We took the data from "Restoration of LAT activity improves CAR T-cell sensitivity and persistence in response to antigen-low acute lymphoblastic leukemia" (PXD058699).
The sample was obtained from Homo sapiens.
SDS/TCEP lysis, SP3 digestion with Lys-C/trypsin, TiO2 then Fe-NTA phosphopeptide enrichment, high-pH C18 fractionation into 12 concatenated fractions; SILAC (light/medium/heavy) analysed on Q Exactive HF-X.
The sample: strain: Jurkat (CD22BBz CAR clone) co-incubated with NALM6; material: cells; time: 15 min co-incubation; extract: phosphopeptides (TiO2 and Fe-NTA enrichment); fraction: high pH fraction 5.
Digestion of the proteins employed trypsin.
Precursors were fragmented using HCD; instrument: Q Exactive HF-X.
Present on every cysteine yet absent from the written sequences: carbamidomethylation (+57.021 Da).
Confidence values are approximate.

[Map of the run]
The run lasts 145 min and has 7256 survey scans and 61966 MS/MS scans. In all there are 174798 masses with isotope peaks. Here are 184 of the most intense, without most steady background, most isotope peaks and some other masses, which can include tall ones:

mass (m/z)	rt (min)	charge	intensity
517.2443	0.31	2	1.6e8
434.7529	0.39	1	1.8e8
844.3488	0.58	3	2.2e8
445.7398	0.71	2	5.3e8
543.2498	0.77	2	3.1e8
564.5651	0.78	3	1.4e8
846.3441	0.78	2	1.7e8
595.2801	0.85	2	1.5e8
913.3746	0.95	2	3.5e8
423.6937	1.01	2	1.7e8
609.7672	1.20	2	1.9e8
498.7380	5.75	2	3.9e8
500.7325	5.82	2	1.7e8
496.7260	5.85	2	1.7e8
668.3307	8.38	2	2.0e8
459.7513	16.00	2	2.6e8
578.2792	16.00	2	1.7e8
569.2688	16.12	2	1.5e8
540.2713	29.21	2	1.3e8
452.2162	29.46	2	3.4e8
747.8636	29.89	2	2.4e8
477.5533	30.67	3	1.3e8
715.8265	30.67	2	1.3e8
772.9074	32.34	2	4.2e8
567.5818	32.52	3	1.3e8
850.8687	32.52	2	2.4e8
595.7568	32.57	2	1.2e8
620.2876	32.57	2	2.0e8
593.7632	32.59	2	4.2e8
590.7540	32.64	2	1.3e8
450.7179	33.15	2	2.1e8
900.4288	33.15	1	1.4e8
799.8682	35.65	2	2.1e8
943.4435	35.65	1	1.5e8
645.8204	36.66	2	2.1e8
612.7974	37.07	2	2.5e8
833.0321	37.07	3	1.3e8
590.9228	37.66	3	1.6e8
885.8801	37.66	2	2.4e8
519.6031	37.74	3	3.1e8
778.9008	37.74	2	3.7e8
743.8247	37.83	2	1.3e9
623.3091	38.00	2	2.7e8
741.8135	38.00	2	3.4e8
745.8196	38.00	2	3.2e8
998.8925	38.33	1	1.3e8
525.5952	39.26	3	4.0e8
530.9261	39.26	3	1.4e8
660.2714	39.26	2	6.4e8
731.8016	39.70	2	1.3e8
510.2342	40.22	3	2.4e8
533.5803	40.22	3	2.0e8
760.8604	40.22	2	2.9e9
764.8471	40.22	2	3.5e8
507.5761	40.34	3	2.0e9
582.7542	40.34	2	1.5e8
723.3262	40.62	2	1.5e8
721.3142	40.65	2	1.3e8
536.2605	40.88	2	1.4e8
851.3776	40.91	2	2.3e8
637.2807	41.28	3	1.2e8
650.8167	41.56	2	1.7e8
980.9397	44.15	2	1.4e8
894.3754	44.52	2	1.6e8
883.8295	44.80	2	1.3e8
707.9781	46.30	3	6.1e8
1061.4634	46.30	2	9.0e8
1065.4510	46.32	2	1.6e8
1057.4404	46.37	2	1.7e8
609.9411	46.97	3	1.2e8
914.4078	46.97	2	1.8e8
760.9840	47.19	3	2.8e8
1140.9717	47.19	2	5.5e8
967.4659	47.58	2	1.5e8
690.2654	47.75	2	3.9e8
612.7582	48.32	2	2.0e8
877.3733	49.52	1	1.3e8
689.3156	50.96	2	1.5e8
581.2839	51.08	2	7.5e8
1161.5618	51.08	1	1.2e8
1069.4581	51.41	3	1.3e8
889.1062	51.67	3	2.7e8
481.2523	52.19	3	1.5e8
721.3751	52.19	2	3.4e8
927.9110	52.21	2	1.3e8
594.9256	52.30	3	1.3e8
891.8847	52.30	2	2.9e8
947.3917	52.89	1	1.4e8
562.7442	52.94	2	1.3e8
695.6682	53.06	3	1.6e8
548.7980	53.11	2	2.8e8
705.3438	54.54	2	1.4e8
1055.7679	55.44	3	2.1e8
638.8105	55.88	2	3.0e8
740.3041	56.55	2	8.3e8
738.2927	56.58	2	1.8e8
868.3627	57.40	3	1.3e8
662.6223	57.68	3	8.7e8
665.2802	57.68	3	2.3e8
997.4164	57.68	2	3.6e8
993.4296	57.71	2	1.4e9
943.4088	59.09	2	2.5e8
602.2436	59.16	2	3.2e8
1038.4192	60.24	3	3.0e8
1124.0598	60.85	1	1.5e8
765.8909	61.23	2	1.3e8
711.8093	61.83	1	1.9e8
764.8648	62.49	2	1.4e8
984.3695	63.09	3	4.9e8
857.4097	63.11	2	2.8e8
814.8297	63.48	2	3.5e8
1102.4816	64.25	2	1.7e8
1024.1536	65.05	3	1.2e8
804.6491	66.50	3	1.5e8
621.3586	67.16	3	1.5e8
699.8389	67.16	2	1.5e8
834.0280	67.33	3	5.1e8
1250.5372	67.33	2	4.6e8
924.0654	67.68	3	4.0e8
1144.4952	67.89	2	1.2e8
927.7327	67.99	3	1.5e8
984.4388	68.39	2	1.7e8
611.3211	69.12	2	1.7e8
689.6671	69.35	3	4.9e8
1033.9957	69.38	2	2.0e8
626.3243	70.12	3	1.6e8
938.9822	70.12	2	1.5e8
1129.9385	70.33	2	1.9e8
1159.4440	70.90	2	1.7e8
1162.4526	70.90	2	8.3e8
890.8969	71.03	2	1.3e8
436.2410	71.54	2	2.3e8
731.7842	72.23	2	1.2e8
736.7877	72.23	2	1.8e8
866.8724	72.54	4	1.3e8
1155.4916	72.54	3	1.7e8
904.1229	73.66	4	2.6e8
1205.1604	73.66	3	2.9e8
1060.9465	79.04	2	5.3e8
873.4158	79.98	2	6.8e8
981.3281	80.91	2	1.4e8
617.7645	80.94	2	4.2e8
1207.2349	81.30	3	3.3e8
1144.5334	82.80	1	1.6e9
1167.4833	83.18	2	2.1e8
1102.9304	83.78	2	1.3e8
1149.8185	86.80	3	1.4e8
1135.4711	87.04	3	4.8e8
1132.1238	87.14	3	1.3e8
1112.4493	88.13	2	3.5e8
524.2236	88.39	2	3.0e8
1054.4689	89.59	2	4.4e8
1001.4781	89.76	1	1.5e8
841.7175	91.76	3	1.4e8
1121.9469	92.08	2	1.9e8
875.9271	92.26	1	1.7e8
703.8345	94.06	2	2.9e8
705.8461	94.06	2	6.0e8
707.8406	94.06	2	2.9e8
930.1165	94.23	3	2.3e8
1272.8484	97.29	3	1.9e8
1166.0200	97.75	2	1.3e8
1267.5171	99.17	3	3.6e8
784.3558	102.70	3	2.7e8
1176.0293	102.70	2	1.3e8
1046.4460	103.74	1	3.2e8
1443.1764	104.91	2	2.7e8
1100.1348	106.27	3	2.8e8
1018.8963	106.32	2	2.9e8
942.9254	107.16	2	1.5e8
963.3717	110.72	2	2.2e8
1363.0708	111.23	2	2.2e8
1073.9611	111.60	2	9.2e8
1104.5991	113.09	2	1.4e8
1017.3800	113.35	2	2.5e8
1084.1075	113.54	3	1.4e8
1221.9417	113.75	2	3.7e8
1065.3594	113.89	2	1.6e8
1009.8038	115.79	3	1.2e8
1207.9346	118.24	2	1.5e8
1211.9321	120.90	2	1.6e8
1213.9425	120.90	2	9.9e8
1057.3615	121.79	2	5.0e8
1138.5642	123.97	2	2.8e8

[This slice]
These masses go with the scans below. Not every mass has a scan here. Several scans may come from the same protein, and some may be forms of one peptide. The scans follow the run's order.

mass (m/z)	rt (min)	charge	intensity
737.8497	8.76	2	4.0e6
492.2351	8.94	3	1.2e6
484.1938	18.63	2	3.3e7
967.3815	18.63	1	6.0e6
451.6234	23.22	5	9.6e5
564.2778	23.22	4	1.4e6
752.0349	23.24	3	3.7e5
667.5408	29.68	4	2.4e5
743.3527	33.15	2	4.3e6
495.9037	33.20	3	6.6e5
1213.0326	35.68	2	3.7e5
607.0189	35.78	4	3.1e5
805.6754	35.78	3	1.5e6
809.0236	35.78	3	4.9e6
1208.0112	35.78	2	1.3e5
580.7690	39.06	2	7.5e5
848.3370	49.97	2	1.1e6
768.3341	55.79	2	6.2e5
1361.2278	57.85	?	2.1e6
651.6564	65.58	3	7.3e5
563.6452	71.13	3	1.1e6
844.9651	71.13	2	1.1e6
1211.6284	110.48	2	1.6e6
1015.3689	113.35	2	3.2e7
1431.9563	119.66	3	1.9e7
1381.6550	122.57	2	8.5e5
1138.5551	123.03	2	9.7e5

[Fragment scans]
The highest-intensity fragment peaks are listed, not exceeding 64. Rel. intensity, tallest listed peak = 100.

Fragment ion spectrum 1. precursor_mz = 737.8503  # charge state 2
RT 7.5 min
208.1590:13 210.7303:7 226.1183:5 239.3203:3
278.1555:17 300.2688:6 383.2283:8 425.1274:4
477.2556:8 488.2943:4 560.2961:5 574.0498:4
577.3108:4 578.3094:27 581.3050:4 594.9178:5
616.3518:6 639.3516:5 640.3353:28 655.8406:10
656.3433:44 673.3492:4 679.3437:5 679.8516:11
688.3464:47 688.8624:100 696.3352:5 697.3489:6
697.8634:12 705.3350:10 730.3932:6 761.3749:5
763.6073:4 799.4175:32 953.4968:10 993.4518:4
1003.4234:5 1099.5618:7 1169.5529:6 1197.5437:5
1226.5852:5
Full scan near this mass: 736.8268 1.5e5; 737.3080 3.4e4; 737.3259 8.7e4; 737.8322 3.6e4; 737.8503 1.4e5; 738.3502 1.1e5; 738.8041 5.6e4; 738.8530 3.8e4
Explained peaks:
y2 +GK[+4.0251] 208.1590
y6 578.3094
y11 1197.5437
b2 +R[+6.0201]D 278.1555
b4 +PL 488.2943
b5 +Q 616.3518
b6 +N 730.3932
y6-18 560.2961
y8-98 761.3749
y11-98 1099.5618
b7-98 799.4175
b9-98 953.4968
b11-98 1169.5529
b12-98 1226.5852
precursor-98^2 688.8624
Best match: R[+6.0201]DPLQNS[+79.9663]PGSEGK[+4.0251]
Est. probability: 0.99
Alternative assignments: none in contention

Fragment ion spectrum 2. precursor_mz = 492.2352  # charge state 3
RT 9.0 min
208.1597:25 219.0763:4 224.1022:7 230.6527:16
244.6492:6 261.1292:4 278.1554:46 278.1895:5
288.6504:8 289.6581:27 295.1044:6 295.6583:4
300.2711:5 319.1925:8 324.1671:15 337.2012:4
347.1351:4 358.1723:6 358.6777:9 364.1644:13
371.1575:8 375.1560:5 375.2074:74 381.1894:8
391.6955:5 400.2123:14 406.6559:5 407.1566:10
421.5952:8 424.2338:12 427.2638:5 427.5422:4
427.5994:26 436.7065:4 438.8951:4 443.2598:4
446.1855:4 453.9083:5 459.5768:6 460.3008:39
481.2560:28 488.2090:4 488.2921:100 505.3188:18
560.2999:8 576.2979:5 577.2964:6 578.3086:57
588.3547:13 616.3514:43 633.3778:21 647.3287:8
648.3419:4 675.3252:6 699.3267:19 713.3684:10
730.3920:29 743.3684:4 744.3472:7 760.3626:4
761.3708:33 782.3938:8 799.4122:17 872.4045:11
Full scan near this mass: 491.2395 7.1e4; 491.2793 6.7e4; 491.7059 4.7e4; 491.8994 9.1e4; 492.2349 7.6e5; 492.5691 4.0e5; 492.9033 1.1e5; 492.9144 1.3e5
Same neutral mass as scan 1, in a different charge state, but 2 min later. Shared peaks include that scan's b2, b4, b5, b6, y2 and y6.
Explained peaks:
y2 +GK[+4.0251] 208.1597
y3 +E 337.2012
y4 +S 424.2338
y5 +G 481.2560
y6 +P 578.3086
y6^2 289.6581
b2 +R[+6.0201]D 278.1554
b3 +P 375.2074
b4 +L 488.2921
b4^2 244.6492
b5 +Q 616.3514
b6 +N 730.3920
y3-18 319.1925
y6-18 560.2999
y7-98 647.3287
y7-98^2 324.1671
y8-98 761.3708
y8-98^2 381.1894
b2-17 261.1292
b6-17 713.3684
b7-98 799.4122
b7-98^2 400.2123
a4 460.3008
a5 588.3547
precursor-98^3 459.5768
internal PGSE 371.1575
Best match: R[+6.0201]DPLQNS[+79.9663]PGSEGK[+4.0251]
Est. probability: 0.99
Alternative assignments: none in contention

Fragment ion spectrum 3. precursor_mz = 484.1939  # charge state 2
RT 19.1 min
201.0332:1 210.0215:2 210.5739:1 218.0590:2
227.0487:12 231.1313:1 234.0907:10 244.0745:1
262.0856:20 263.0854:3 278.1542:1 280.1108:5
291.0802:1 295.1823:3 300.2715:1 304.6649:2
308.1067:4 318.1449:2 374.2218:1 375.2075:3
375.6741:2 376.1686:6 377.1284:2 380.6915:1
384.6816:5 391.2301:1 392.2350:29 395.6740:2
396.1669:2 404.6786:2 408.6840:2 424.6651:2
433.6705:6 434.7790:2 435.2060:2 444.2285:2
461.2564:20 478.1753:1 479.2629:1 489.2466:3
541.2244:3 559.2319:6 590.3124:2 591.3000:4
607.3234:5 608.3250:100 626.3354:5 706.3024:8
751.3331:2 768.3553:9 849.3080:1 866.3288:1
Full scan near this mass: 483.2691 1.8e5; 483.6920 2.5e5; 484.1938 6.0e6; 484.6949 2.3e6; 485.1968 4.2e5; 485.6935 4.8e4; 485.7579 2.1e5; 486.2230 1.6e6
Explained peaks:
y2 +NR[+6.0201] 295.1823
y3 +P 392.2350
y4 +S[+79.9663] 559.2319
y5 +F 706.3024
y6 +C 866.3288
y6^2 433.6705
b2 +TC 262.0856
y2-17 278.1542
y3-18 374.2218
y3-17 375.2075
y4-98 461.2564
y4-18 541.2244
y4-98^2 231.1313
y5-98 608.3250
y5-98^2 304.6649
y6-98 768.3553
y6-17 849.3080
y6-98^2 384.6816
y6-18^2 424.6651
b2-18 244.0745
b4-98 478.1753
a2 234.0907
precursor-98^2 435.2060
internal CF-28 280.1108
internal CF 308.1067
Best match: TCFS[+79.9663]PNR[+6.0201]
Est. probability: 0.99
Alternative assignments: none in contention

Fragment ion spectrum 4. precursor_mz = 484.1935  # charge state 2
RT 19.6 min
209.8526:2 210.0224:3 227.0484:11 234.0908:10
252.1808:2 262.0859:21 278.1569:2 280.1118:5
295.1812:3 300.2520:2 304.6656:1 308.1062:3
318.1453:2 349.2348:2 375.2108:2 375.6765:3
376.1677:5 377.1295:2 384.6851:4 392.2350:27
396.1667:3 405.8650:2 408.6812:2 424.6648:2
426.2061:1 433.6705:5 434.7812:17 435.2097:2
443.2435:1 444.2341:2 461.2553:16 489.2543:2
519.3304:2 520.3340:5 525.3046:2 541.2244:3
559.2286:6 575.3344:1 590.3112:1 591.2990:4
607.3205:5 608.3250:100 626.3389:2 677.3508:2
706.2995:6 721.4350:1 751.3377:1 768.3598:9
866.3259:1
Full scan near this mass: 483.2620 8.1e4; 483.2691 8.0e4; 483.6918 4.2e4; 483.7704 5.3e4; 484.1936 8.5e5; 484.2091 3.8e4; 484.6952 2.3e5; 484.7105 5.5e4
Same precursor as scan 3 and at about the same time. Shared peaks include scan 3's b2, y2, y3, y4, y5, y6 and y6^2.
Explained peaks:
y2 +NR[+6.0201] 295.1812
y3 +P 392.2350
y4 +S[+79.9663] 559.2286
y5 +F 706.2995
y6 +C 866.3259
y6^2 433.6705
b2 +TC 262.0859
y2-17 278.1569
y3-17 375.2108
y4-98 461.2553
y4-18 541.2244
y5-98 608.3250
y5-98^2 304.6656
y6-98 768.3598
y6-98^2 384.6851
y6-18^2 424.6648
a2 234.0908
precursor-98^2 435.2097
internal CF-28 280.1118
internal CF 308.1062
Best match: TCFS[+79.9663]PNR[+6.0201]
Est. probability: 0.99
Alternative assignments: none in contention

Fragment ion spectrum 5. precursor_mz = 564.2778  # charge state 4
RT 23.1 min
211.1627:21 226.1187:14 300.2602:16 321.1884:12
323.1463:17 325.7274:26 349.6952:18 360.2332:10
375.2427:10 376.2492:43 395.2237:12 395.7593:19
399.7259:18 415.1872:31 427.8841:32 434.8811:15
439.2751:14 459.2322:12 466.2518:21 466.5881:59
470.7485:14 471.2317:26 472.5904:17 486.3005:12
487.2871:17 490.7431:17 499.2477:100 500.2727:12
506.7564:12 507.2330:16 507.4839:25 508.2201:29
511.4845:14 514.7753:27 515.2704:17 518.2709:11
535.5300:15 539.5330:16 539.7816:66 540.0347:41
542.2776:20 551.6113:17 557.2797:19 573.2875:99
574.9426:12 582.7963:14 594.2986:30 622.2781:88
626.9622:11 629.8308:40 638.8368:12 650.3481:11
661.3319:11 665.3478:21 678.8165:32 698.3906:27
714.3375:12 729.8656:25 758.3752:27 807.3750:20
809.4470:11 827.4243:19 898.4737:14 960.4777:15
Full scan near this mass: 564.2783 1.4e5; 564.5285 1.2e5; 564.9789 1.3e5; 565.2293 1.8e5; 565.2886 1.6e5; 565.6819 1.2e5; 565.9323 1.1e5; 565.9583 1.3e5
Explained peaks:
y3 +PQK[+4.0251] 376.2492
y5^2 +HQ 321.1884
y6 +G 698.3906
y6^2 349.6952
y7 +E 827.4243
y8 +A 898.4737
b7^2 508.2201
b9^2 +LD 622.2781
b9^3 415.1872
b10^2 +L 678.8165
b11^2 +A 714.3375
b13^2 +EG 807.3750
b15^3 +HQ 626.9622
y4-18 486.3005
y4-17 487.2871
b7-98^2 459.2322
b9-98^2 573.2875
b10-98^2 629.8308
b11-98^2 665.3478
b12-98^2 729.8656
b13-98^2 758.3752
precursor-98^4 539.7816
internal QP 226.1187
internal GHQ 323.1463
precursor-98^4 M+1 540.0347
Best match: R[+6.0201]R[+6.0201]PS[+79.9663]HCELDLAEGHQPQK[+4.0251]
Est. probability: 0.90
Alternative assignments: none in contention

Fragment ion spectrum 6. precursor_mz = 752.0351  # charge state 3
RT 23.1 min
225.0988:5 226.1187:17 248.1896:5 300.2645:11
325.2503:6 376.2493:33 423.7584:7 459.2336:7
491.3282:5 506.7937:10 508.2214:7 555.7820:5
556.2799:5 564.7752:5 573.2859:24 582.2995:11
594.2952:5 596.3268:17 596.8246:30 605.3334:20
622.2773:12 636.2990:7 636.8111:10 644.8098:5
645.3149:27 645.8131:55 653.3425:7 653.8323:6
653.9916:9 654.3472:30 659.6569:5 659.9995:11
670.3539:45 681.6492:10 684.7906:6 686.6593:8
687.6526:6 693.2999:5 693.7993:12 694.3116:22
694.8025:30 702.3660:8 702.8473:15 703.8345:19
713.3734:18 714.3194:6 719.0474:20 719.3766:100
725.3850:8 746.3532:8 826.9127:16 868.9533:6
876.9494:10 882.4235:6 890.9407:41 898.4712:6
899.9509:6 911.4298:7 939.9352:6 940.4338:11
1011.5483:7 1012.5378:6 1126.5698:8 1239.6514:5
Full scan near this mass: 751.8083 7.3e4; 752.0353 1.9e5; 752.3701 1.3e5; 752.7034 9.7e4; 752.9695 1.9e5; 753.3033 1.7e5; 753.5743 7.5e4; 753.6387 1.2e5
The same neutral mass as scan 5, at another charge and at about the same time. Shared peaks include scan 5's b7^2, b9^2, y3 and y8.
Explained peaks:
y3 +PQK[+4.0251] 376.2493
y8 898.4712
y9 +L 1011.5483
y10 +D 1126.5698
y11 +L 1239.6514
b2 +R[+6.0201]R[+6.0201] 325.2503
b7^2 508.2214
b9^2 +LD 622.2773
b15^2 939.9352
b4-98 491.3282
b7-98^2 459.2336
b9-98^2 573.2859
b14-98^2 826.9127
b15-98^2 890.9407
precursor-98^3 719.3766
precursor-17^3 746.3532
b15^2 M+1 940.4338
Best match: R[+6.0201]R[+6.0201]PS[+79.9663]HCELDLAEGHQPQK[+4.0251]
Est. probability: 0.90
Alternative assignments: none in contention

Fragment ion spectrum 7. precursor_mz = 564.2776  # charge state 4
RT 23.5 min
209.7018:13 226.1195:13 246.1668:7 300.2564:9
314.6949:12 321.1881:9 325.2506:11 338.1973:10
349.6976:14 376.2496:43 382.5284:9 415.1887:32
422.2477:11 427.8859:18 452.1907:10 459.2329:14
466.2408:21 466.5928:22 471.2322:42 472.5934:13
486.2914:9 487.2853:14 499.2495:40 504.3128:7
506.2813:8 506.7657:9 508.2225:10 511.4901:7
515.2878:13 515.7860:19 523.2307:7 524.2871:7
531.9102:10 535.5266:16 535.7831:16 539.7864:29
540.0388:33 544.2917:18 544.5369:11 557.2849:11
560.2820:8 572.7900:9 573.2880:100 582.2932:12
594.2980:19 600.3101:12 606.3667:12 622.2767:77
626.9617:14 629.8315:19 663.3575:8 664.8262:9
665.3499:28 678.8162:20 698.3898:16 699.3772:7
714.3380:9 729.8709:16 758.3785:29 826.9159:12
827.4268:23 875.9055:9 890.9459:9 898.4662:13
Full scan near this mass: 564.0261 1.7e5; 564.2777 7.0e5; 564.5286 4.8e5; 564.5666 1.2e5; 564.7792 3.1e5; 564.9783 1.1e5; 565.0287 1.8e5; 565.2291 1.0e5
Same precursor as scan 5 and at about the same time. The peaks in common include that scan's b11^2, b15^3, y3, y5^2, y6, y6^2, y7 and y8.
Explained peaks:
y3 +PQK[+4.0251] 376.2496
y4 +Q 504.3128
y5^2 +H 321.1881
y6 +G 698.3898
y6^2 349.6976
y7 +E 827.4268
y8 +A 898.4662
y9^2 +L 506.2813
b2 +R[+6.0201]R[+6.0201] 325.2506
b7^2 508.2225
b9^2 +LD 622.2767
b9^3 415.1887
b10^2 +L 678.8162
b11^2 +A 714.3380
b14^2 +EGH 875.9055
b15^3 +Q 626.9617
y4-17 487.2853
b4-98^2 246.1668
b5-98^2 314.6949
b7-98^2 459.2329
b9-98^2 573.2880
b10-98^2 629.8315
b11-98^2 665.3499
b12-98^2 729.8709
b13-98^2 758.3785
b14-98^2 826.9159
b15-98^2 890.9459
precursor-98^4 539.7864
internal QP 226.1195
internal EGHQ 452.1907
precursor-98^4 M+1 540.0388
Best match: R[+6.0201]R[+6.0201]PS[+79.9663]HCELDLAEGHQPQK[+4.0251]
Est. probability: 0.99
Alternative assignments: none in contention

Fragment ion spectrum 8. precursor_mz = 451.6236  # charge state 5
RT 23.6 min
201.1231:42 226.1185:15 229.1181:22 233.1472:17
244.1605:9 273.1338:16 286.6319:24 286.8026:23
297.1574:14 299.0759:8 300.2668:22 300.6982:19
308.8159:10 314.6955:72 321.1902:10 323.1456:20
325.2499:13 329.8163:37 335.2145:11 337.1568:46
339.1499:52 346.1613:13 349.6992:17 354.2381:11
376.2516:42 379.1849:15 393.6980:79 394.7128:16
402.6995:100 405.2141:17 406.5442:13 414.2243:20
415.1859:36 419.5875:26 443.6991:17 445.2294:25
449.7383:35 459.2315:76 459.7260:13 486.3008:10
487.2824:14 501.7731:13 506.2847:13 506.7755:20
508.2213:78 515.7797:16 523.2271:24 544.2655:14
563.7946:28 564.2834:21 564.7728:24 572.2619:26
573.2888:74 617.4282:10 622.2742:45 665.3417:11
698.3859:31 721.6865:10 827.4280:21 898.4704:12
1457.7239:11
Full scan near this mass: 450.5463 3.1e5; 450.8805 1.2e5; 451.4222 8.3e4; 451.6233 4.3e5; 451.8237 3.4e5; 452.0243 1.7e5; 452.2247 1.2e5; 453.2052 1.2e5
Same neutral mass as scan 7, at another charge and at about the same time. Recurring here: scan 7's b9^3, y3, y5^2, y6, y6^2, y7, y8 and y9^2.
Explained peaks:
y3 +PQK[+4.0251] 376.2516
y5^2 +HQ 321.1902
y6 +G 698.3859
y6^2 349.6992
y7 +E 827.4280
y7^2 414.2243
y8 +A 898.4704
y8^2 449.7383
y9^2 +L 506.2847
y10^2 +D 563.7946
b2 +R[+6.0201]R[+6.0201] 325.2499
b6^2 443.6991
b7^2 +E 508.2213
b7^3 339.1499
b8^2 +L 564.7728
b9^2 +D 622.2742
b9^3 415.1859
y4-18 486.3008
y4-17 487.2824
y7-18^2 405.2141
b5-98^2 314.6955
b6-98^2 394.7128
b7-98^2 459.2315
b8-98^2 515.7797
b9-98^2 573.2888
b11-98^2 665.3417
internal LD-28 201.1231
internal QP 226.1185
internal LD 229.1181
internal GHQ 323.1456
Best match: R[+6.0201]R[+6.0201]PS[+79.9663]HCELDLAEGHQPQK[+4.0251]
Est. probability: 0.99
Alternative assignments: none in contention

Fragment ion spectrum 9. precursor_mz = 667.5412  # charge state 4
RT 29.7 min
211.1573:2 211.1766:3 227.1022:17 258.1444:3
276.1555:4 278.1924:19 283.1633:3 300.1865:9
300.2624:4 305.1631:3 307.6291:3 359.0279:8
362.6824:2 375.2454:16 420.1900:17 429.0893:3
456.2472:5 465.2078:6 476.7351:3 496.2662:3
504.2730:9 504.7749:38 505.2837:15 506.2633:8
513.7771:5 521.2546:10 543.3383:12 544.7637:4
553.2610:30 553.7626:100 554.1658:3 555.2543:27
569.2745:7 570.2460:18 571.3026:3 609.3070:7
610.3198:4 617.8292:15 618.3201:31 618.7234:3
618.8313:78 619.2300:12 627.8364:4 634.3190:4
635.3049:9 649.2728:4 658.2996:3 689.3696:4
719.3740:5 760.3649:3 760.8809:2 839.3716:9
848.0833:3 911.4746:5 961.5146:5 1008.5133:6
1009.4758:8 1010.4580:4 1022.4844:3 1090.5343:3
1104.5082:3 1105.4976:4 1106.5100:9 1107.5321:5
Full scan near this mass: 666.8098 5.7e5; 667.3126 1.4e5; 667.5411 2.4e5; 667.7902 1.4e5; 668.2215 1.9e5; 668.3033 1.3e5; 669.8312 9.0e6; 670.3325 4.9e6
Explained peaks: nothing assigned
Best match: no peptide assigned

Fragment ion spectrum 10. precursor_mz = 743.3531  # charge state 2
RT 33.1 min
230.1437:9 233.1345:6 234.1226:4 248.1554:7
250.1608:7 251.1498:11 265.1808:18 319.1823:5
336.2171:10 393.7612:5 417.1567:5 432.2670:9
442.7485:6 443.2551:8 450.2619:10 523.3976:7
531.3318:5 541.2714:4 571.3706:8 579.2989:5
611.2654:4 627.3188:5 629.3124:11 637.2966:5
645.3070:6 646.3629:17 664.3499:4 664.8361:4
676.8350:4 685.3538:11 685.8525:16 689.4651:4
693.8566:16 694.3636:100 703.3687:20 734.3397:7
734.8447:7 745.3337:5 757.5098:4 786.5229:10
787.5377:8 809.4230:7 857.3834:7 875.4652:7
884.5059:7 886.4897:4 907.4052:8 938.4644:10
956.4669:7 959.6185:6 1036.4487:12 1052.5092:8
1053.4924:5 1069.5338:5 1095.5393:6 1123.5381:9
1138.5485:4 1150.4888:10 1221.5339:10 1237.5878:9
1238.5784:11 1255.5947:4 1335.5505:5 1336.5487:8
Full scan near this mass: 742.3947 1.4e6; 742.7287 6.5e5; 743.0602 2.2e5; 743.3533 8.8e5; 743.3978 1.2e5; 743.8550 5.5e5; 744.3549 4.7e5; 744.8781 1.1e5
Explained peaks:
y2 +NK[+4.0251] 265.1808
y3 +A 336.2171
y4 +N 450.2619
y5 +E 579.2989
y7 +DY 857.3834
y8 +V 956.4669
y9 +L 1069.5338
b2 +SR[+6.0201] 250.1608
b3 +S[+79.9663] 417.1567
b5 +LV 629.3124
b7 +DY 907.4052
b8 +E 1036.4487
b9 +N 1150.4888
b10 +A 1221.5339
b10^2 611.2654
b11 +N 1335.5505
y2-17 248.1554
y10-98 1138.5485
b2-17 233.1345
b3-98 319.1823
b4-98 432.2670
b5-98 531.3318
b6-98 646.3629
b7-98 809.4230
b8-98 938.4644
b9-98 1052.5092
b10-98 1123.5381
b11-98 1237.5878
precursor-98^2 694.3636
precursor-18^2 734.3397
precursor-17^2 734.8447
b11 M+1 1336.5487
Best match: SR[+6.0201]S[+79.9663]LVDYENANK[+4.0251]
Est. probability: 0.98
Alternative assignments: none in contention

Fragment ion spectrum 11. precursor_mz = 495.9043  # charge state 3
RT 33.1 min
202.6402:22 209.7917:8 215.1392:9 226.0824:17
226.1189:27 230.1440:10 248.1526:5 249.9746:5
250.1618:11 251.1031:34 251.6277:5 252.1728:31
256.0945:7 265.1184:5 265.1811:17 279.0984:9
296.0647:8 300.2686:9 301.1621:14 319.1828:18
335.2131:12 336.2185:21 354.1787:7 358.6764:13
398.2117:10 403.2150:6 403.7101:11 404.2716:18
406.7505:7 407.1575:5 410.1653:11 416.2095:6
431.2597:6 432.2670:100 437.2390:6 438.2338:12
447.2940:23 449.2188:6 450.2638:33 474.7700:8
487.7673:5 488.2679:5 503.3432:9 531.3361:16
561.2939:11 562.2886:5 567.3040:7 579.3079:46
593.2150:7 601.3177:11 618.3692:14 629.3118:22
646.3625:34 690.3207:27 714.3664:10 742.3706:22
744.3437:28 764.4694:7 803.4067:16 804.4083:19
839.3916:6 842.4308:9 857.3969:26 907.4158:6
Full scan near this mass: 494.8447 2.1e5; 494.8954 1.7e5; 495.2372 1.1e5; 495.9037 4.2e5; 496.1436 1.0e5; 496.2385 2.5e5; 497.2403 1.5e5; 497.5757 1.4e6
Same neutral mass as scan 10, in a different charge state and at about the same time. Shared peaks include that scan's b2, b5, b7, y2, y3, y4, y5 and y7.
Explained peaks:
y2 +NK[+4.0251] 265.1811
y3 +A 336.2185
y4 +N 450.2638
y5 +E 579.3079
y6 +Y 742.3706
y7 +D 857.3969
b2 +SR[+6.0201] 250.1618
b5 +S[+79.9663]LV 629.3118
b6 +D 744.3437
b7 +Y 907.4158
y2-17 248.1526
y5-18 561.2939
y5-17 562.2886
y7-18 839.3916
b3-98 319.1828
b4-98 432.2670
b5-98 531.3361
b6-98 646.3625
a5 601.3177
internal DY-28 251.1031
internal DY 279.0984
internal YEN 407.1575
Best match: SR[+6.0201]S[+79.9663]LVDYENANK[+4.0251]
Est. probability: 0.90
Alternative assignments: S[+79.9663]R[+6.0201]SLVDYENANK[+4.0251] (0.10)
The fragments leave the site open.

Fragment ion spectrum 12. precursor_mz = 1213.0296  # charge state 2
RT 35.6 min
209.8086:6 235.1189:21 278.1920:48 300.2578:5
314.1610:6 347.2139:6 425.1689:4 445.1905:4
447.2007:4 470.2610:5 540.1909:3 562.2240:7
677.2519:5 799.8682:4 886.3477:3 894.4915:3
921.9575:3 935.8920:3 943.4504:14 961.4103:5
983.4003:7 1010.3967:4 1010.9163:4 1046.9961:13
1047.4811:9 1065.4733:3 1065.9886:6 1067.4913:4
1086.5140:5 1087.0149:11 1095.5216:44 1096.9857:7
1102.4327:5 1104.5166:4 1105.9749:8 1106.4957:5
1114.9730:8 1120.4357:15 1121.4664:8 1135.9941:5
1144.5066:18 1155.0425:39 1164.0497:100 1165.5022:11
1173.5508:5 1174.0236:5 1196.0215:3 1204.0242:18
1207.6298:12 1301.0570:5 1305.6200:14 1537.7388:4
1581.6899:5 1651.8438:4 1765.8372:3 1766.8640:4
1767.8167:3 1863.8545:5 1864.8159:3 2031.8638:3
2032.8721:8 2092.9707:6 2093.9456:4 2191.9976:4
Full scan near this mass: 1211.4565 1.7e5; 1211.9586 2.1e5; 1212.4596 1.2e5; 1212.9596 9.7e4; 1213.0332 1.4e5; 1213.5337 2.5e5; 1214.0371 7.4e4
Explained peaks:
y2 +PR[+6.0201] 278.1920
y3 +S[+79.9663] 445.1905
y11 1305.6200
y16 1863.8545
y20^2 1144.5066
b2 +HP 235.1189
b4 +PD 447.2007
b5 +D 562.2240
b6 +D 677.2519
b10 1120.4357
y3-98 347.2139
y8-98 894.4915
y9-17 1104.5166
y11-98 1207.6298
y14-98 1537.7388
y16-98 1765.8372
y19-98 2092.9707
y19-98^2 1046.9961
y20-98^2 1095.5216
y20-17^2 1135.9941
b3-18 314.1610
b10-18 1102.4327
precursor-98^2 1164.0497
precursor-18^2 1204.0242
internal PPDD 425.1689
internal PPDDD 540.1909
Best match: HPPDDDLSQDSPEQEASK[+4.0251]S[+79.9663]PR[+6.0201]
Est. probability: 0.99
Alternative assignments: none in contention

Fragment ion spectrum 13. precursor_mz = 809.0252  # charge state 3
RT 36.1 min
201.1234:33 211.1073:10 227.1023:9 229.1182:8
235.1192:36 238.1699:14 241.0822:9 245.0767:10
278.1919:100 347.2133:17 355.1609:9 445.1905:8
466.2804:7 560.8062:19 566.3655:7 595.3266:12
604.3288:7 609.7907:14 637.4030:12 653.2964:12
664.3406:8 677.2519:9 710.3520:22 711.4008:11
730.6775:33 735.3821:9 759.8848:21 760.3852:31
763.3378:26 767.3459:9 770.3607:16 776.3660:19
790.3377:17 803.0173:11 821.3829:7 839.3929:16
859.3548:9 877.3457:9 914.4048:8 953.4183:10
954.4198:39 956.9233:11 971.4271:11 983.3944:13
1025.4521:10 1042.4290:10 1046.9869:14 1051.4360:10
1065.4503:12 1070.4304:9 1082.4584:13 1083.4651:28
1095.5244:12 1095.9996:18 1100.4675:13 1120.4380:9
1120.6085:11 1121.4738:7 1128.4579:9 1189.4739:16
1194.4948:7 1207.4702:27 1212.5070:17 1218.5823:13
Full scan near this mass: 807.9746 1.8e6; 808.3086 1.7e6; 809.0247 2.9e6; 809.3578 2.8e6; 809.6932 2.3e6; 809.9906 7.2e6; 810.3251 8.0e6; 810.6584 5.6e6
The same neutral mass as scan 12, at another charge and at about the same time. The peaks in common include that scan's b2, b6, y2 and y3.
Explained peaks:
y2 +PR[+6.0201] 278.1919
y3 +S[+79.9663] 445.1905
y5 +SK[+4.0251] 664.3406
y6 +A 735.3821
y10 1218.5823
y10^2 609.7907
y20^3 763.3378
b2 +HP 235.1192
b6 677.2519
b7 +L 790.3377
b11 1207.4702
y3-98 347.2133
y5-98 566.3655
y6-98 637.4030
y10-98 1120.6085
y10-98^2 560.8062
y19-98^2 1046.9869
y20-98^2 1095.5244
b8-18 859.3548
b11-18 1189.4739
b19-98^2 1025.4521
precursor-98^3 776.3660
precursor-18^3 803.0173
internal LS 201.1234
internal PE 227.1023
internal DL 229.1182
internal PEQ 355.1609
Best match: HPPDDDLSQDSPEQEASK[+4.0251]S[+79.9663]PR[+6.0201]
Est. probability: 0.99
Alternative assignments: none in contention

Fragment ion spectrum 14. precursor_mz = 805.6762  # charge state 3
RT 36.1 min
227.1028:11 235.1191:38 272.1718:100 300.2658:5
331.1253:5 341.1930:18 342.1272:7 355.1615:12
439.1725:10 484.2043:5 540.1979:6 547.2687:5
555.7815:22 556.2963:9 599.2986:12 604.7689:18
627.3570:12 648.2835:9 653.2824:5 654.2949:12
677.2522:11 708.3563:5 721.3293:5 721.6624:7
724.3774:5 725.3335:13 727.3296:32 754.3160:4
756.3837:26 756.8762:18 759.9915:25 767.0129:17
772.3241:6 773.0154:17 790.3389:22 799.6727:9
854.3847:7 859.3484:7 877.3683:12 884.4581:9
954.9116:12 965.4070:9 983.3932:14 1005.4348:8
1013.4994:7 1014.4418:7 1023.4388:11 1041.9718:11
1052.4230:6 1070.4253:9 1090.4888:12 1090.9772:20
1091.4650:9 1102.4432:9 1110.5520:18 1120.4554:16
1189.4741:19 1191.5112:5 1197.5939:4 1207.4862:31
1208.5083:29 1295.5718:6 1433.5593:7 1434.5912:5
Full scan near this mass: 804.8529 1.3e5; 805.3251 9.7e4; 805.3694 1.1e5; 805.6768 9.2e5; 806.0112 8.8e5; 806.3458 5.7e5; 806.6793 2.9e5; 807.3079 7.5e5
Relative to scan 12, this peptide measures about 10.04 Da lighter. Shared peaks include scan 12's b2, b6 and b10. Moved by the same mass: scan 12's y11 to 1295.5718.
Explained peaks:
y2 +PR 272.1718
y3 +S[+79.9663] 439.1725
y5 +SK 654.2949
y6 +A 725.3335
y7 +E 854.3847
y10^2 +PEQ 604.7689
y11 +S 1295.5718
y11^2 648.2835
y20^3 759.9915
b2 +HP 235.1191
b6 677.2522
b7 +L 790.3389
b8 +S 877.3683
b9 +Q 1005.4348
b10 +D 1120.4554
b11 +S 1207.4862
y3-98 341.1930
y6-98 627.3570
y8-98 884.4581
y8-17 965.4070
y9-98 1013.4994
y10-98 1110.5520
y10-17 1191.5112
y10-98^2 555.7815
y11-98 1197.5939
y11-98^2 599.2986
y19-98^2 1041.9718
y20-98^2 1090.4888
b7-18 772.3241
b8-18 859.3484
b10-18 1102.4432
b11-18 1189.4741
b19-98^2 1023.4388
precursor-98^3 773.0154
precursor-18^3 799.6727
internal PE 227.1028
internal SQD 331.1253
internal PEQ 355.1615
internal PEQE 484.2043
internal PPDDDL 653.2824
Best match: HPPDDDLSQDSPEQEASKS[+79.9663]PR
Est. probability: 0.99
Alternative assignments: none in contention

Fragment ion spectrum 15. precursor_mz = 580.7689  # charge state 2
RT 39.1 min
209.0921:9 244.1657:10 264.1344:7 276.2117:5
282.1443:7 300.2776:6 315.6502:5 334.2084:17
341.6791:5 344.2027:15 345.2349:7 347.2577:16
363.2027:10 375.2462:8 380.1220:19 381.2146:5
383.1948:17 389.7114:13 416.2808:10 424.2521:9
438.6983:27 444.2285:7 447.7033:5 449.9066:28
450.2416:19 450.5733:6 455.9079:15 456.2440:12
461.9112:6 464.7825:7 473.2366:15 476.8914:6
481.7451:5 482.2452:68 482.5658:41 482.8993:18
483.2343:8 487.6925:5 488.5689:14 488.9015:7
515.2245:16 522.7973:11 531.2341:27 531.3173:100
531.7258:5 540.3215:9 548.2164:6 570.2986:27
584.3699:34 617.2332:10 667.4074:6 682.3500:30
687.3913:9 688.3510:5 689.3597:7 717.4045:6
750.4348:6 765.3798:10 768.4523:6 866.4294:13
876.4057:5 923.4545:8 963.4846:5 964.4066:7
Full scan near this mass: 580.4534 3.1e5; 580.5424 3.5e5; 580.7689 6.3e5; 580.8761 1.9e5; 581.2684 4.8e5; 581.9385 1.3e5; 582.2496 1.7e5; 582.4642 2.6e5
Explained peaks:
y3 +PVK[+4.0251] 347.2577
y6 +PAS[+79.9663] 682.3500
y6^2 341.6791
y8 +TT[+79.9663] 964.4066
y9^2 +P 531.2341
y4-98 416.2808
y5-98^2 244.1657
y6-98 584.3699
y7-98 765.3798
y7-98^2 383.1948
y8-98 866.4294
y9-98 963.4846
y9-98^2 482.2452
b4-98 381.2146
internal PTT[+79.9663] 380.1220
Best match: VPTT[+79.9663]PAS[+79.9663]PVK[+4.0251]
Est. probability: 0.95
Alternative assignments: none in contention

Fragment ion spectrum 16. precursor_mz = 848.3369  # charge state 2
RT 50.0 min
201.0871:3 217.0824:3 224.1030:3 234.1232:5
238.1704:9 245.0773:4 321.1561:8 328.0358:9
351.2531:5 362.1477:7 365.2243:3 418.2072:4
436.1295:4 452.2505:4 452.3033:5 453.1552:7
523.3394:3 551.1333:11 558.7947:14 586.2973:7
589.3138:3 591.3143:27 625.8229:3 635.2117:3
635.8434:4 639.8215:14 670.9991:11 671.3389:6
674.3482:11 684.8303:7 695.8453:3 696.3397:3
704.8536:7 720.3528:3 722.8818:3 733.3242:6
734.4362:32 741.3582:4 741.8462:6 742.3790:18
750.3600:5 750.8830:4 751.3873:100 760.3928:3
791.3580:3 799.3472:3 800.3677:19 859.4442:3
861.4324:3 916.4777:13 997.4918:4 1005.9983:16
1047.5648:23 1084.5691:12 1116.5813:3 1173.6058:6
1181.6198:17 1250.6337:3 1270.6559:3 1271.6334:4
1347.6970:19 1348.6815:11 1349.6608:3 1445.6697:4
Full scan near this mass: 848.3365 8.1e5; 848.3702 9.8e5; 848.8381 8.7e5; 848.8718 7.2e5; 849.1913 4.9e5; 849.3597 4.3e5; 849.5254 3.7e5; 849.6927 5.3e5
Explained peaks:
y2 +SK[+4.0251] 238.1704
y3 +L 351.2531
y4 +T 452.3033
y5 +A 523.3394
y7 +PN 734.4362
y10 +PTD 1047.5648
b2 +CS[+79.9663] 328.0358
y11-98 1116.5813
y11-98^2 558.7947
y12-98 1173.6058
y13-98 1270.6559
b5-98 551.1333
precursor-98^2 799.3472
internal PGS[+79.9663]PTD 635.2117
Best match: CS[+79.9663]PGS[+79.9663]PTDPNATLSK[+4.0251]
Est. probability: 0.99
Alternative assignments: none in contention

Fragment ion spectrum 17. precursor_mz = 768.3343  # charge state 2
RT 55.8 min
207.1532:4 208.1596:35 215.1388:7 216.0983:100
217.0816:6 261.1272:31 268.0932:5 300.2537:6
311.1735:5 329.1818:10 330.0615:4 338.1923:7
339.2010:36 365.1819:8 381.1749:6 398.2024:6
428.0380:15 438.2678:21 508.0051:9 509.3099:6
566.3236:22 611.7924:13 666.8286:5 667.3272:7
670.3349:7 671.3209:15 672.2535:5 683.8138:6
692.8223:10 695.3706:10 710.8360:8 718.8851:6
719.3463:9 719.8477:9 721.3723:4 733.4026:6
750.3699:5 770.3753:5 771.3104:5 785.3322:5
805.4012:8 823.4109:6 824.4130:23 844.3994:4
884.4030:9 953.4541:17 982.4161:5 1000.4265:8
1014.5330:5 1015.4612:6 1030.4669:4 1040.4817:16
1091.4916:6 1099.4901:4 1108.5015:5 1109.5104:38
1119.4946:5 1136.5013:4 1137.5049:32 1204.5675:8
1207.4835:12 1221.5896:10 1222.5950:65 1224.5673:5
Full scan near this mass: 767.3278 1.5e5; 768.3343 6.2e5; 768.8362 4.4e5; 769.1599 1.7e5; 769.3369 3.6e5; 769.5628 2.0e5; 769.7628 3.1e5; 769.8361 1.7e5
Explained peaks:
y2 +GK[+4.0251] 208.1596
y3 +M 339.2010
y4 +V 438.2678
y5 +A 509.3099
y6 +G 566.3236
y7 +E 695.3706
y8 +E 824.4130
y9 +E 953.4541
y10 +S 1040.4817
y11 +S[+79.9663] 1207.4835
b2 +SQ 216.0983
b3 +L 329.1818
y11-98 1109.5104
y12-98 1222.5950
b3-18 311.1735
b4-98 398.2024
b10-98 1000.4265
b11-98 1099.4901
precursor-98^2 719.3463
internal SE 217.0816
precursor-98^2 M+1 719.8477
Best match: SQLS[+79.9663]SEEEGAVMGK[+4.0251]
Est. probability: 0.98
Alternative assignments: none in contention

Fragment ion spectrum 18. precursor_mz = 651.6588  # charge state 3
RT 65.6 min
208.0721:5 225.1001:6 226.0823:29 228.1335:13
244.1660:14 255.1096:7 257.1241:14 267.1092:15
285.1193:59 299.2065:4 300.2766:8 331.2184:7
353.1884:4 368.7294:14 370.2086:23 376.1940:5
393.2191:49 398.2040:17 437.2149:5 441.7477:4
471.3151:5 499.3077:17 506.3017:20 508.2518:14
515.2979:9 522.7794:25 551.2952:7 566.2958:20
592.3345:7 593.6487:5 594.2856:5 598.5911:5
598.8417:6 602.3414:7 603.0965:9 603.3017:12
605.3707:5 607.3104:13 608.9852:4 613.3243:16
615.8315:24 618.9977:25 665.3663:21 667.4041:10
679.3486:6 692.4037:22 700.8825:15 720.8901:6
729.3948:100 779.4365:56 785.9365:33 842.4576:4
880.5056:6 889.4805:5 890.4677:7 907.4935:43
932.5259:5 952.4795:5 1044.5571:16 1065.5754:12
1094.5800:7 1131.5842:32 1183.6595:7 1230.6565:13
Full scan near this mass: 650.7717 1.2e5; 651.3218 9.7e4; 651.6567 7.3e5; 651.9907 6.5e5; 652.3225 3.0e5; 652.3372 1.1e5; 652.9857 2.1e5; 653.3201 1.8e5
Explained peaks:
y3 +PDR[+6.0201] 393.2191
y4 +I 506.3017
y5 +V 605.3707
y6 +S 692.4037
y7 +S 779.4365
y8 +Q 907.4935
y9 +H 1044.5571
y9^2 522.7794
y10 +S 1131.5842
y10^2 566.2958
y11 +V 1230.6565
y11^2 615.8315
y12^2 +V 665.3663
y13^2 +A 700.8825
y14^2 +G 729.3948
y15^2 +I 785.9365
y3-17 376.1940
y8-18 889.4805
y8-17 890.4677
b3-98 285.1193
b4-98 398.2040
precursor-98^3 618.9977
internal SH 225.1001
internal GAV 228.1335
internal QIGA 370.2086
Best match: SS[+79.9663]QIGAVVSHQSSVIPDR[+6.0201]
Est. probability: 0.60
Alternative assignments: S[+79.9663]SQIGAVVSHQSSVIPDR[+6.0201] (0.35)
The fragments leave the site open.

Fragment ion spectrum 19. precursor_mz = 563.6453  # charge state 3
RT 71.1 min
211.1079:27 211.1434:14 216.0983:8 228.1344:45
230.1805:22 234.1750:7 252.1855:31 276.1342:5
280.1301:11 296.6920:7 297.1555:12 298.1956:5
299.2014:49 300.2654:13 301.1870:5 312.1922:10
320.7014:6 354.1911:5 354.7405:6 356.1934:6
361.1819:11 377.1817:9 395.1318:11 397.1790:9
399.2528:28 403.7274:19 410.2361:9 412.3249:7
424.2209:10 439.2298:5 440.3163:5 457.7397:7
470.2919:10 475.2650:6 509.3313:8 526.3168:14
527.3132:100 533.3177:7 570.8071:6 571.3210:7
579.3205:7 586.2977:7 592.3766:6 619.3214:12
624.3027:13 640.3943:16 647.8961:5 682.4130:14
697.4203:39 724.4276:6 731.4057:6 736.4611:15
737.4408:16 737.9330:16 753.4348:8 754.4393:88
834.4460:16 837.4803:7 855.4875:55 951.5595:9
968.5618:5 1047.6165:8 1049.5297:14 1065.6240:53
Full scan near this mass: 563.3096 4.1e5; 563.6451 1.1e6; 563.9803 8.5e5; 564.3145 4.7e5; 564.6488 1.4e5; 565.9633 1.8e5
Explained peaks:
y2 +TK[+4.0251] 252.1855
y3 +F 399.2528
y4 +A 470.2919
y5 +G 527.3132
y6 +L 640.3943
y6^2 320.7014
y7 +G 697.4203
y8 +G 754.4393
y9 +T 855.4875
y10 +I 968.5618
y11 +P 1065.6240
y11^2 533.3177
y13^2 +PK[+4.0251] 647.8961
y14^2 +S[+79.9663] 731.4057
b2 +VQ 228.1344
b3 +S[+79.9663] 395.1318
b5 +PK[+4.0251] 624.3027
b6^2 +P 361.1819
b7 +I 834.4460
b10 +TGG 1049.5297
y2-18 234.1750
y9-18 837.4803
y11-18 1047.6165
y14-98^2 682.4130
b2-17 211.1079
b3-98 297.1555
b6-98^2 312.1922
b7-98 736.4611
b10-98 951.5595
internal PI 211.1434
internal TGG 216.0983
internal PK[+4.0251] 230.1805
internal GAF 276.1342
internal GAFT 377.1817
internal S[+79.9663]PK[+4.0251] 397.1790
internal PK[+4.0251]PI 440.3163
Best match: VQS[+79.9663]PK[+4.0251]PITGGLGAFTK[+4.0251]
Est. probability: 0.99
Alternative assignments: none in contention

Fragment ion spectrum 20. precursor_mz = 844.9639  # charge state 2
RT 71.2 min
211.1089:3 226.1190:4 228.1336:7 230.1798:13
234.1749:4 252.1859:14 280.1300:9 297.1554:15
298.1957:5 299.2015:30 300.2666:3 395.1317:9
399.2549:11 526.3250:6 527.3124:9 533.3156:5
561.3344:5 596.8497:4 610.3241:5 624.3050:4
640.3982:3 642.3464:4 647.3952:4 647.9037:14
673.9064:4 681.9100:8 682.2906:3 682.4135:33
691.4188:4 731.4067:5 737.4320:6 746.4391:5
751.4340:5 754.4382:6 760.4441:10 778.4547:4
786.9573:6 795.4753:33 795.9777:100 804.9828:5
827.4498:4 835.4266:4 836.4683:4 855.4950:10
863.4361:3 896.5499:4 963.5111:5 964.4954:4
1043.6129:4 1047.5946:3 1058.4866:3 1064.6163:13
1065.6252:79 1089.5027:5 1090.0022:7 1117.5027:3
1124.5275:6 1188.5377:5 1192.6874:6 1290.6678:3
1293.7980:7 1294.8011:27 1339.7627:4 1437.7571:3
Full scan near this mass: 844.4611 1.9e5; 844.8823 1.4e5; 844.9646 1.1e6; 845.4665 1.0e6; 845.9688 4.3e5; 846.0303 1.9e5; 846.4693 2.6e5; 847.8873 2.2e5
Same neutral mass as scan 19, at another charge and at about the same time. Shared peaks include that scan's y5, y6, y8, y9, y11, y11^2, y13^2 and y14^2.
Explained peaks:
y2 +TK[+4.0251] 252.1859
y3 +F 399.2549
y5 +GA 527.3124
y6 +L 640.3982
y8 +GG 754.4382
y9 +T 855.4950
y11 +PI 1065.6252
y11^2 533.3156
y13 +PK[+4.0251] 1294.8011
y13^2 647.9037
y14^2 +S[+79.9663] 731.4067
b2 +VQ 228.1336
b3 +S[+79.9663] 395.1317
b5 +PK[+4.0251] 624.3050
b12^2 610.3241
b13 +A 1290.6678
b14 +F 1437.7571
y2-18 234.1749
y14-98^2 682.4135
y15-98^2 746.4391
b2-17 211.1089
b3-98 297.1554
b5-98 526.3250
b12-98^2 561.3344
b13-98 1192.6874
b13-98^2 596.8497
b14-98 1339.7627
precursor-98^2 795.9777
internal PK[+4.0251] 230.1798
Best match: VQS[+79.9663]PK[+4.0251]PITGGLGAFTK[+4.0251]
Est. probability: 0.99
Alternative assignments: none in contention

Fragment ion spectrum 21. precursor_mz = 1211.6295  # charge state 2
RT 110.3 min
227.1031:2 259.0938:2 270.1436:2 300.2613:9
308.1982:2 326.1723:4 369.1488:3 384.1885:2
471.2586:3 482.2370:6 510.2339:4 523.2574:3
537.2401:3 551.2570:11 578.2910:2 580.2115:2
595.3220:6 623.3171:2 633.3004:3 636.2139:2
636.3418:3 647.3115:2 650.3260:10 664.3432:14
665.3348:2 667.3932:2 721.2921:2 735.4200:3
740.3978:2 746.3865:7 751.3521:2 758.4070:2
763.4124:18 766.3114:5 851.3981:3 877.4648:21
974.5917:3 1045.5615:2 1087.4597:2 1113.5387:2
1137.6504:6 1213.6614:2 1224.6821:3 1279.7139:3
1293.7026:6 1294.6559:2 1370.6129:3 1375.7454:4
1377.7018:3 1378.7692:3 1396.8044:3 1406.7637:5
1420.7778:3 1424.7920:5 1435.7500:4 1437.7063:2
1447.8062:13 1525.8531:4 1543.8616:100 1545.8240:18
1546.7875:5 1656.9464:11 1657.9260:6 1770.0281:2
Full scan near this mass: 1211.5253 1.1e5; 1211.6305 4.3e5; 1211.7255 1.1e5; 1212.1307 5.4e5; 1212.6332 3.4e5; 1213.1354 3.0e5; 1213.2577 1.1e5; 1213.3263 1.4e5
Explained peaks:
y8 877.4648
y10 +PA 1045.5615
y12 +PA 1213.6614
y15 +PAR[+6.0201] 1543.8616
y16 +I 1656.9464
y17 +L 1770.0281
b7 766.3114
b13 1377.7018
y15-18 1525.8531
b4-98 384.1885
b6-17 636.2139
b13-98 1279.7139
b15-98 1447.8062
internal PPL 308.1982
internal PPLY 471.2586
Best match: VSS[+79.9663]QGNLIPAR[+6.0201]PAPAPPLYSSLT
Est. probability: 0.45
Alternative assignments: VS[+79.9663]SQGNLIPAR[+6.0201]PAPAPPLYSSLT (0.45)
The fragments leave the site open.

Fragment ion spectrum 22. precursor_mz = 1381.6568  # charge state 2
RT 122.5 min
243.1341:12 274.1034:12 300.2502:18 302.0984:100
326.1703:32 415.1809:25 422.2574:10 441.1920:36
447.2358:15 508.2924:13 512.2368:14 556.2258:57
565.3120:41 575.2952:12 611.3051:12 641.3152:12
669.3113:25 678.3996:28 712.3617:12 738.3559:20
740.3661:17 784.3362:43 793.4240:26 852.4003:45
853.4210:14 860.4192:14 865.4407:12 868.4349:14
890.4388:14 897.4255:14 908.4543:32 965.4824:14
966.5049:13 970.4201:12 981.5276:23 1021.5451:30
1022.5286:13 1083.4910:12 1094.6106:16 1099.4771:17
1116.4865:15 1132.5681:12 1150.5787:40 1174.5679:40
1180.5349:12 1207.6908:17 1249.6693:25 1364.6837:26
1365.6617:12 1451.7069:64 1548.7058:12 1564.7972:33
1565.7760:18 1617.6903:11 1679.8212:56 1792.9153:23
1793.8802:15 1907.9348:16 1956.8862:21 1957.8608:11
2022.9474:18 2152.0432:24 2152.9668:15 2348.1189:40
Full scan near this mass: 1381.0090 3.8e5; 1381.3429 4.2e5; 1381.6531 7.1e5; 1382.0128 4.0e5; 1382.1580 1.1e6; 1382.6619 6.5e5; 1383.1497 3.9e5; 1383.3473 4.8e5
Explained peaks:
y4 508.2924
y5 +G 565.3120
y6 +L 678.3996
y7 +D 793.4240
y8 +D 908.4543
y9 +L 1021.5451
y10 +E 1150.5787
y11 +V 1249.6693
y12 +D 1364.6837
y13 +S 1451.7069
y14 +L 1564.7972
y15 +D 1679.8212
y16 +I 1792.9153
y17 +D 1907.9348
y18 +D 2022.9474
y21 +PVE 2348.1189
y21^2 1174.5679
b3 +DGE 302.0984
b4 +L 415.1809
b5 +P 512.2368
b6 +V 611.3051
b10 1083.4910
y2-18 243.1341
y8-18 890.4388
y10-18 1132.5681
a3 274.1034
internal PVE 326.1703
internal PVEDD 556.2258
internal PVEDDI 669.3113
Best match: DGELPVEDDIDLSDVELDDLGK[+4.0251]DEL
Est. probability: 0.99
Alternative assignments: none in contention

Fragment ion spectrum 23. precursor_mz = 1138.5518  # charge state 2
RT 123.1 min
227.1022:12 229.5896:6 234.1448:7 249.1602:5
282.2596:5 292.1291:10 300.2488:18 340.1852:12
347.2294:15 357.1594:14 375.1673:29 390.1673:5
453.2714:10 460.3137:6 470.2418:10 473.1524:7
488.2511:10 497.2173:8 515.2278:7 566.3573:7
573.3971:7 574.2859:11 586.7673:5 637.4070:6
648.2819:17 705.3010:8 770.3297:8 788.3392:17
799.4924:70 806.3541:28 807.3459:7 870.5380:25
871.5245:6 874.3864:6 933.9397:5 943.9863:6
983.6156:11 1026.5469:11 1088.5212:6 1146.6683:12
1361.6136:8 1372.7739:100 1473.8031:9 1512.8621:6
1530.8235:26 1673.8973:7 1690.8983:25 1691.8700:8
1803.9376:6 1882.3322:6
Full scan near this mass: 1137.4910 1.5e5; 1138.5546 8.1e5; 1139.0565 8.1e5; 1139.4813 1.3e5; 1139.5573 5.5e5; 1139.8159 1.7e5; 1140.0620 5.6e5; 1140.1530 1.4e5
Explained peaks:
y4 488.2511
b3 +GYA 292.1291
y4-18 470.2418
Best match: GYAAGAQPRPSANRENFSPER as its M+1 isotope
Est. probability: 0.25
Alternative assignments: QYT[+79.9663]FPANR[+6.0201]WLDK[+4.0251]NQADGR[+6.0201] (0.15); something unlisted (0.60)
More than one sequence is compatible with the scan.

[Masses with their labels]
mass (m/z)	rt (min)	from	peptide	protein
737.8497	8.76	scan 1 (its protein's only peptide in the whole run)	R[+6.0201]DPLQNS[+79.9663]PGSEGK[+4.0251]	JADE1 (rests on one peptide)
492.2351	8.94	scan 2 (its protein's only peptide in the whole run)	R[+6.0201]DPLQNS[+79.9663]PGSEGK[+4.0251]	JADE1 (rests on one peptide)
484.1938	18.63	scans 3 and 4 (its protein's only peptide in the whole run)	TCFS[+79.9663]PNR[+6.0201]	EIF3F (rests on one peptide)
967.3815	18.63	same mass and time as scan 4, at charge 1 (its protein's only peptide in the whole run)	TCFS[+79.9663]PNR[+6.0201]	EIF3F (rests on one peptide)
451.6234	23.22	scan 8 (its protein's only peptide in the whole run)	R[+6.0201]R[+6.0201]PS[+79.9663]HCELDLAEGHQPQK[+4.0251]	LYL1 (rests on one peptide)
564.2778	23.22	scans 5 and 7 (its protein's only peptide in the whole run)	R[+6.0201]R[+6.0201]PS[+79.9663]HCELDLAEGHQPQK[+4.0251]	LYL1 (rests on one peptide)
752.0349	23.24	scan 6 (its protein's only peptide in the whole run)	R[+6.0201]R[+6.0201]PS[+79.9663]HCELDLAEGHQPQK[+4.0251]	LYL1 (rests on one peptide)
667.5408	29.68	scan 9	not assigned	-
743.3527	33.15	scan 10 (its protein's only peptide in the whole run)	SR[+6.0201]S[+79.9663]LVDYENANK[+4.0251]	SNX6 (rests on one peptide)
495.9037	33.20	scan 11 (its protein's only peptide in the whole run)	SR[+6.0201]S[+79.9663]LVDYENANK[+4.0251] (site uncertain)	SNX6 (rests on one peptide)
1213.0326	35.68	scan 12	HPPDDDLSQDSPEQEASK[+4.0251]S[+79.9663]PR[+6.0201]	FOXJ2
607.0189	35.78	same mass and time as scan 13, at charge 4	HPPDDDLSQDSPEQEASK[+4.0251]S[+79.9663]PR[+6.0201]	FOXJ2
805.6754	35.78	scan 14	HPPDDDLSQDSPEQEASKS[+79.9663]PR	FOXJ2
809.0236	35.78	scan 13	HPPDDDLSQDSPEQEASK[+4.0251]S[+79.9663]PR[+6.0201]	FOXJ2
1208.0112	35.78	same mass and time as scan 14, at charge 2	HPPDDDLSQDSPEQEASKS[+79.9663]PR	FOXJ2
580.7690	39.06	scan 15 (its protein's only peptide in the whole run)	VPTT[+79.9663]PAS[+79.9663]PVK[+4.0251]	JADE1 (rests on one peptide)
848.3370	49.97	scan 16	CS[+79.9663]PGS[+79.9663]PTDPNATLSK[+4.0251]	FOXJ2
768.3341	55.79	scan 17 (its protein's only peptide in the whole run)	SQLS[+79.9663]SEEEGAVMGK[+4.0251]	CEP162 (rests on one peptide)
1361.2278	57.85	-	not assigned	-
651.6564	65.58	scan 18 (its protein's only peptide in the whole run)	SS[+79.9663]QIGAVVSHQSSVIPDR[+6.0201] (site uncertain)	PNPO (rests on one peptide)
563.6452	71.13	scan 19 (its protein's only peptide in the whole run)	VQS[+79.9663]PK[+4.0251]PITGGLGAFTK[+4.0251]	YEATS2 (rests on one peptide)
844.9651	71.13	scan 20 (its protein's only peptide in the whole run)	VQS[+79.9663]PK[+4.0251]PITGGLGAFTK[+4.0251]	YEATS2 (rests on one peptide)
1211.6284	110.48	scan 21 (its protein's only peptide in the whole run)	VSS[+79.9663]QGNLIPAR[+6.0201]PAPAPPLYSSLT (site uncertain)	ADAM9 (rests on one peptide)
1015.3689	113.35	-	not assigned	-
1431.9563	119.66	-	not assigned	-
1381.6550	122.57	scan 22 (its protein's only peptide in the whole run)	DGELPVEDDIDLSDVELDDLGK[+4.0251]DEL	PDIA6 (rests on one peptide)
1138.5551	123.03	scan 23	GYAAGAQPRPSANRENFSPER as its M+1 isotope (only a guess)	-

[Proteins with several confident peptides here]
- Scans 1, 2 and 15: 2 peptides of Protein Jade-1 (JADE1, Q6IE81). These scans cover residues 597-609 and 737-746 of its 842 residues.
- Scans 12, 13, 14 and 16: 2 peptides of Forkhead box protein J2 (FOXJ2, Q9P0K8). These scans cover residues 42-56 and 154-174 of its 574 residues.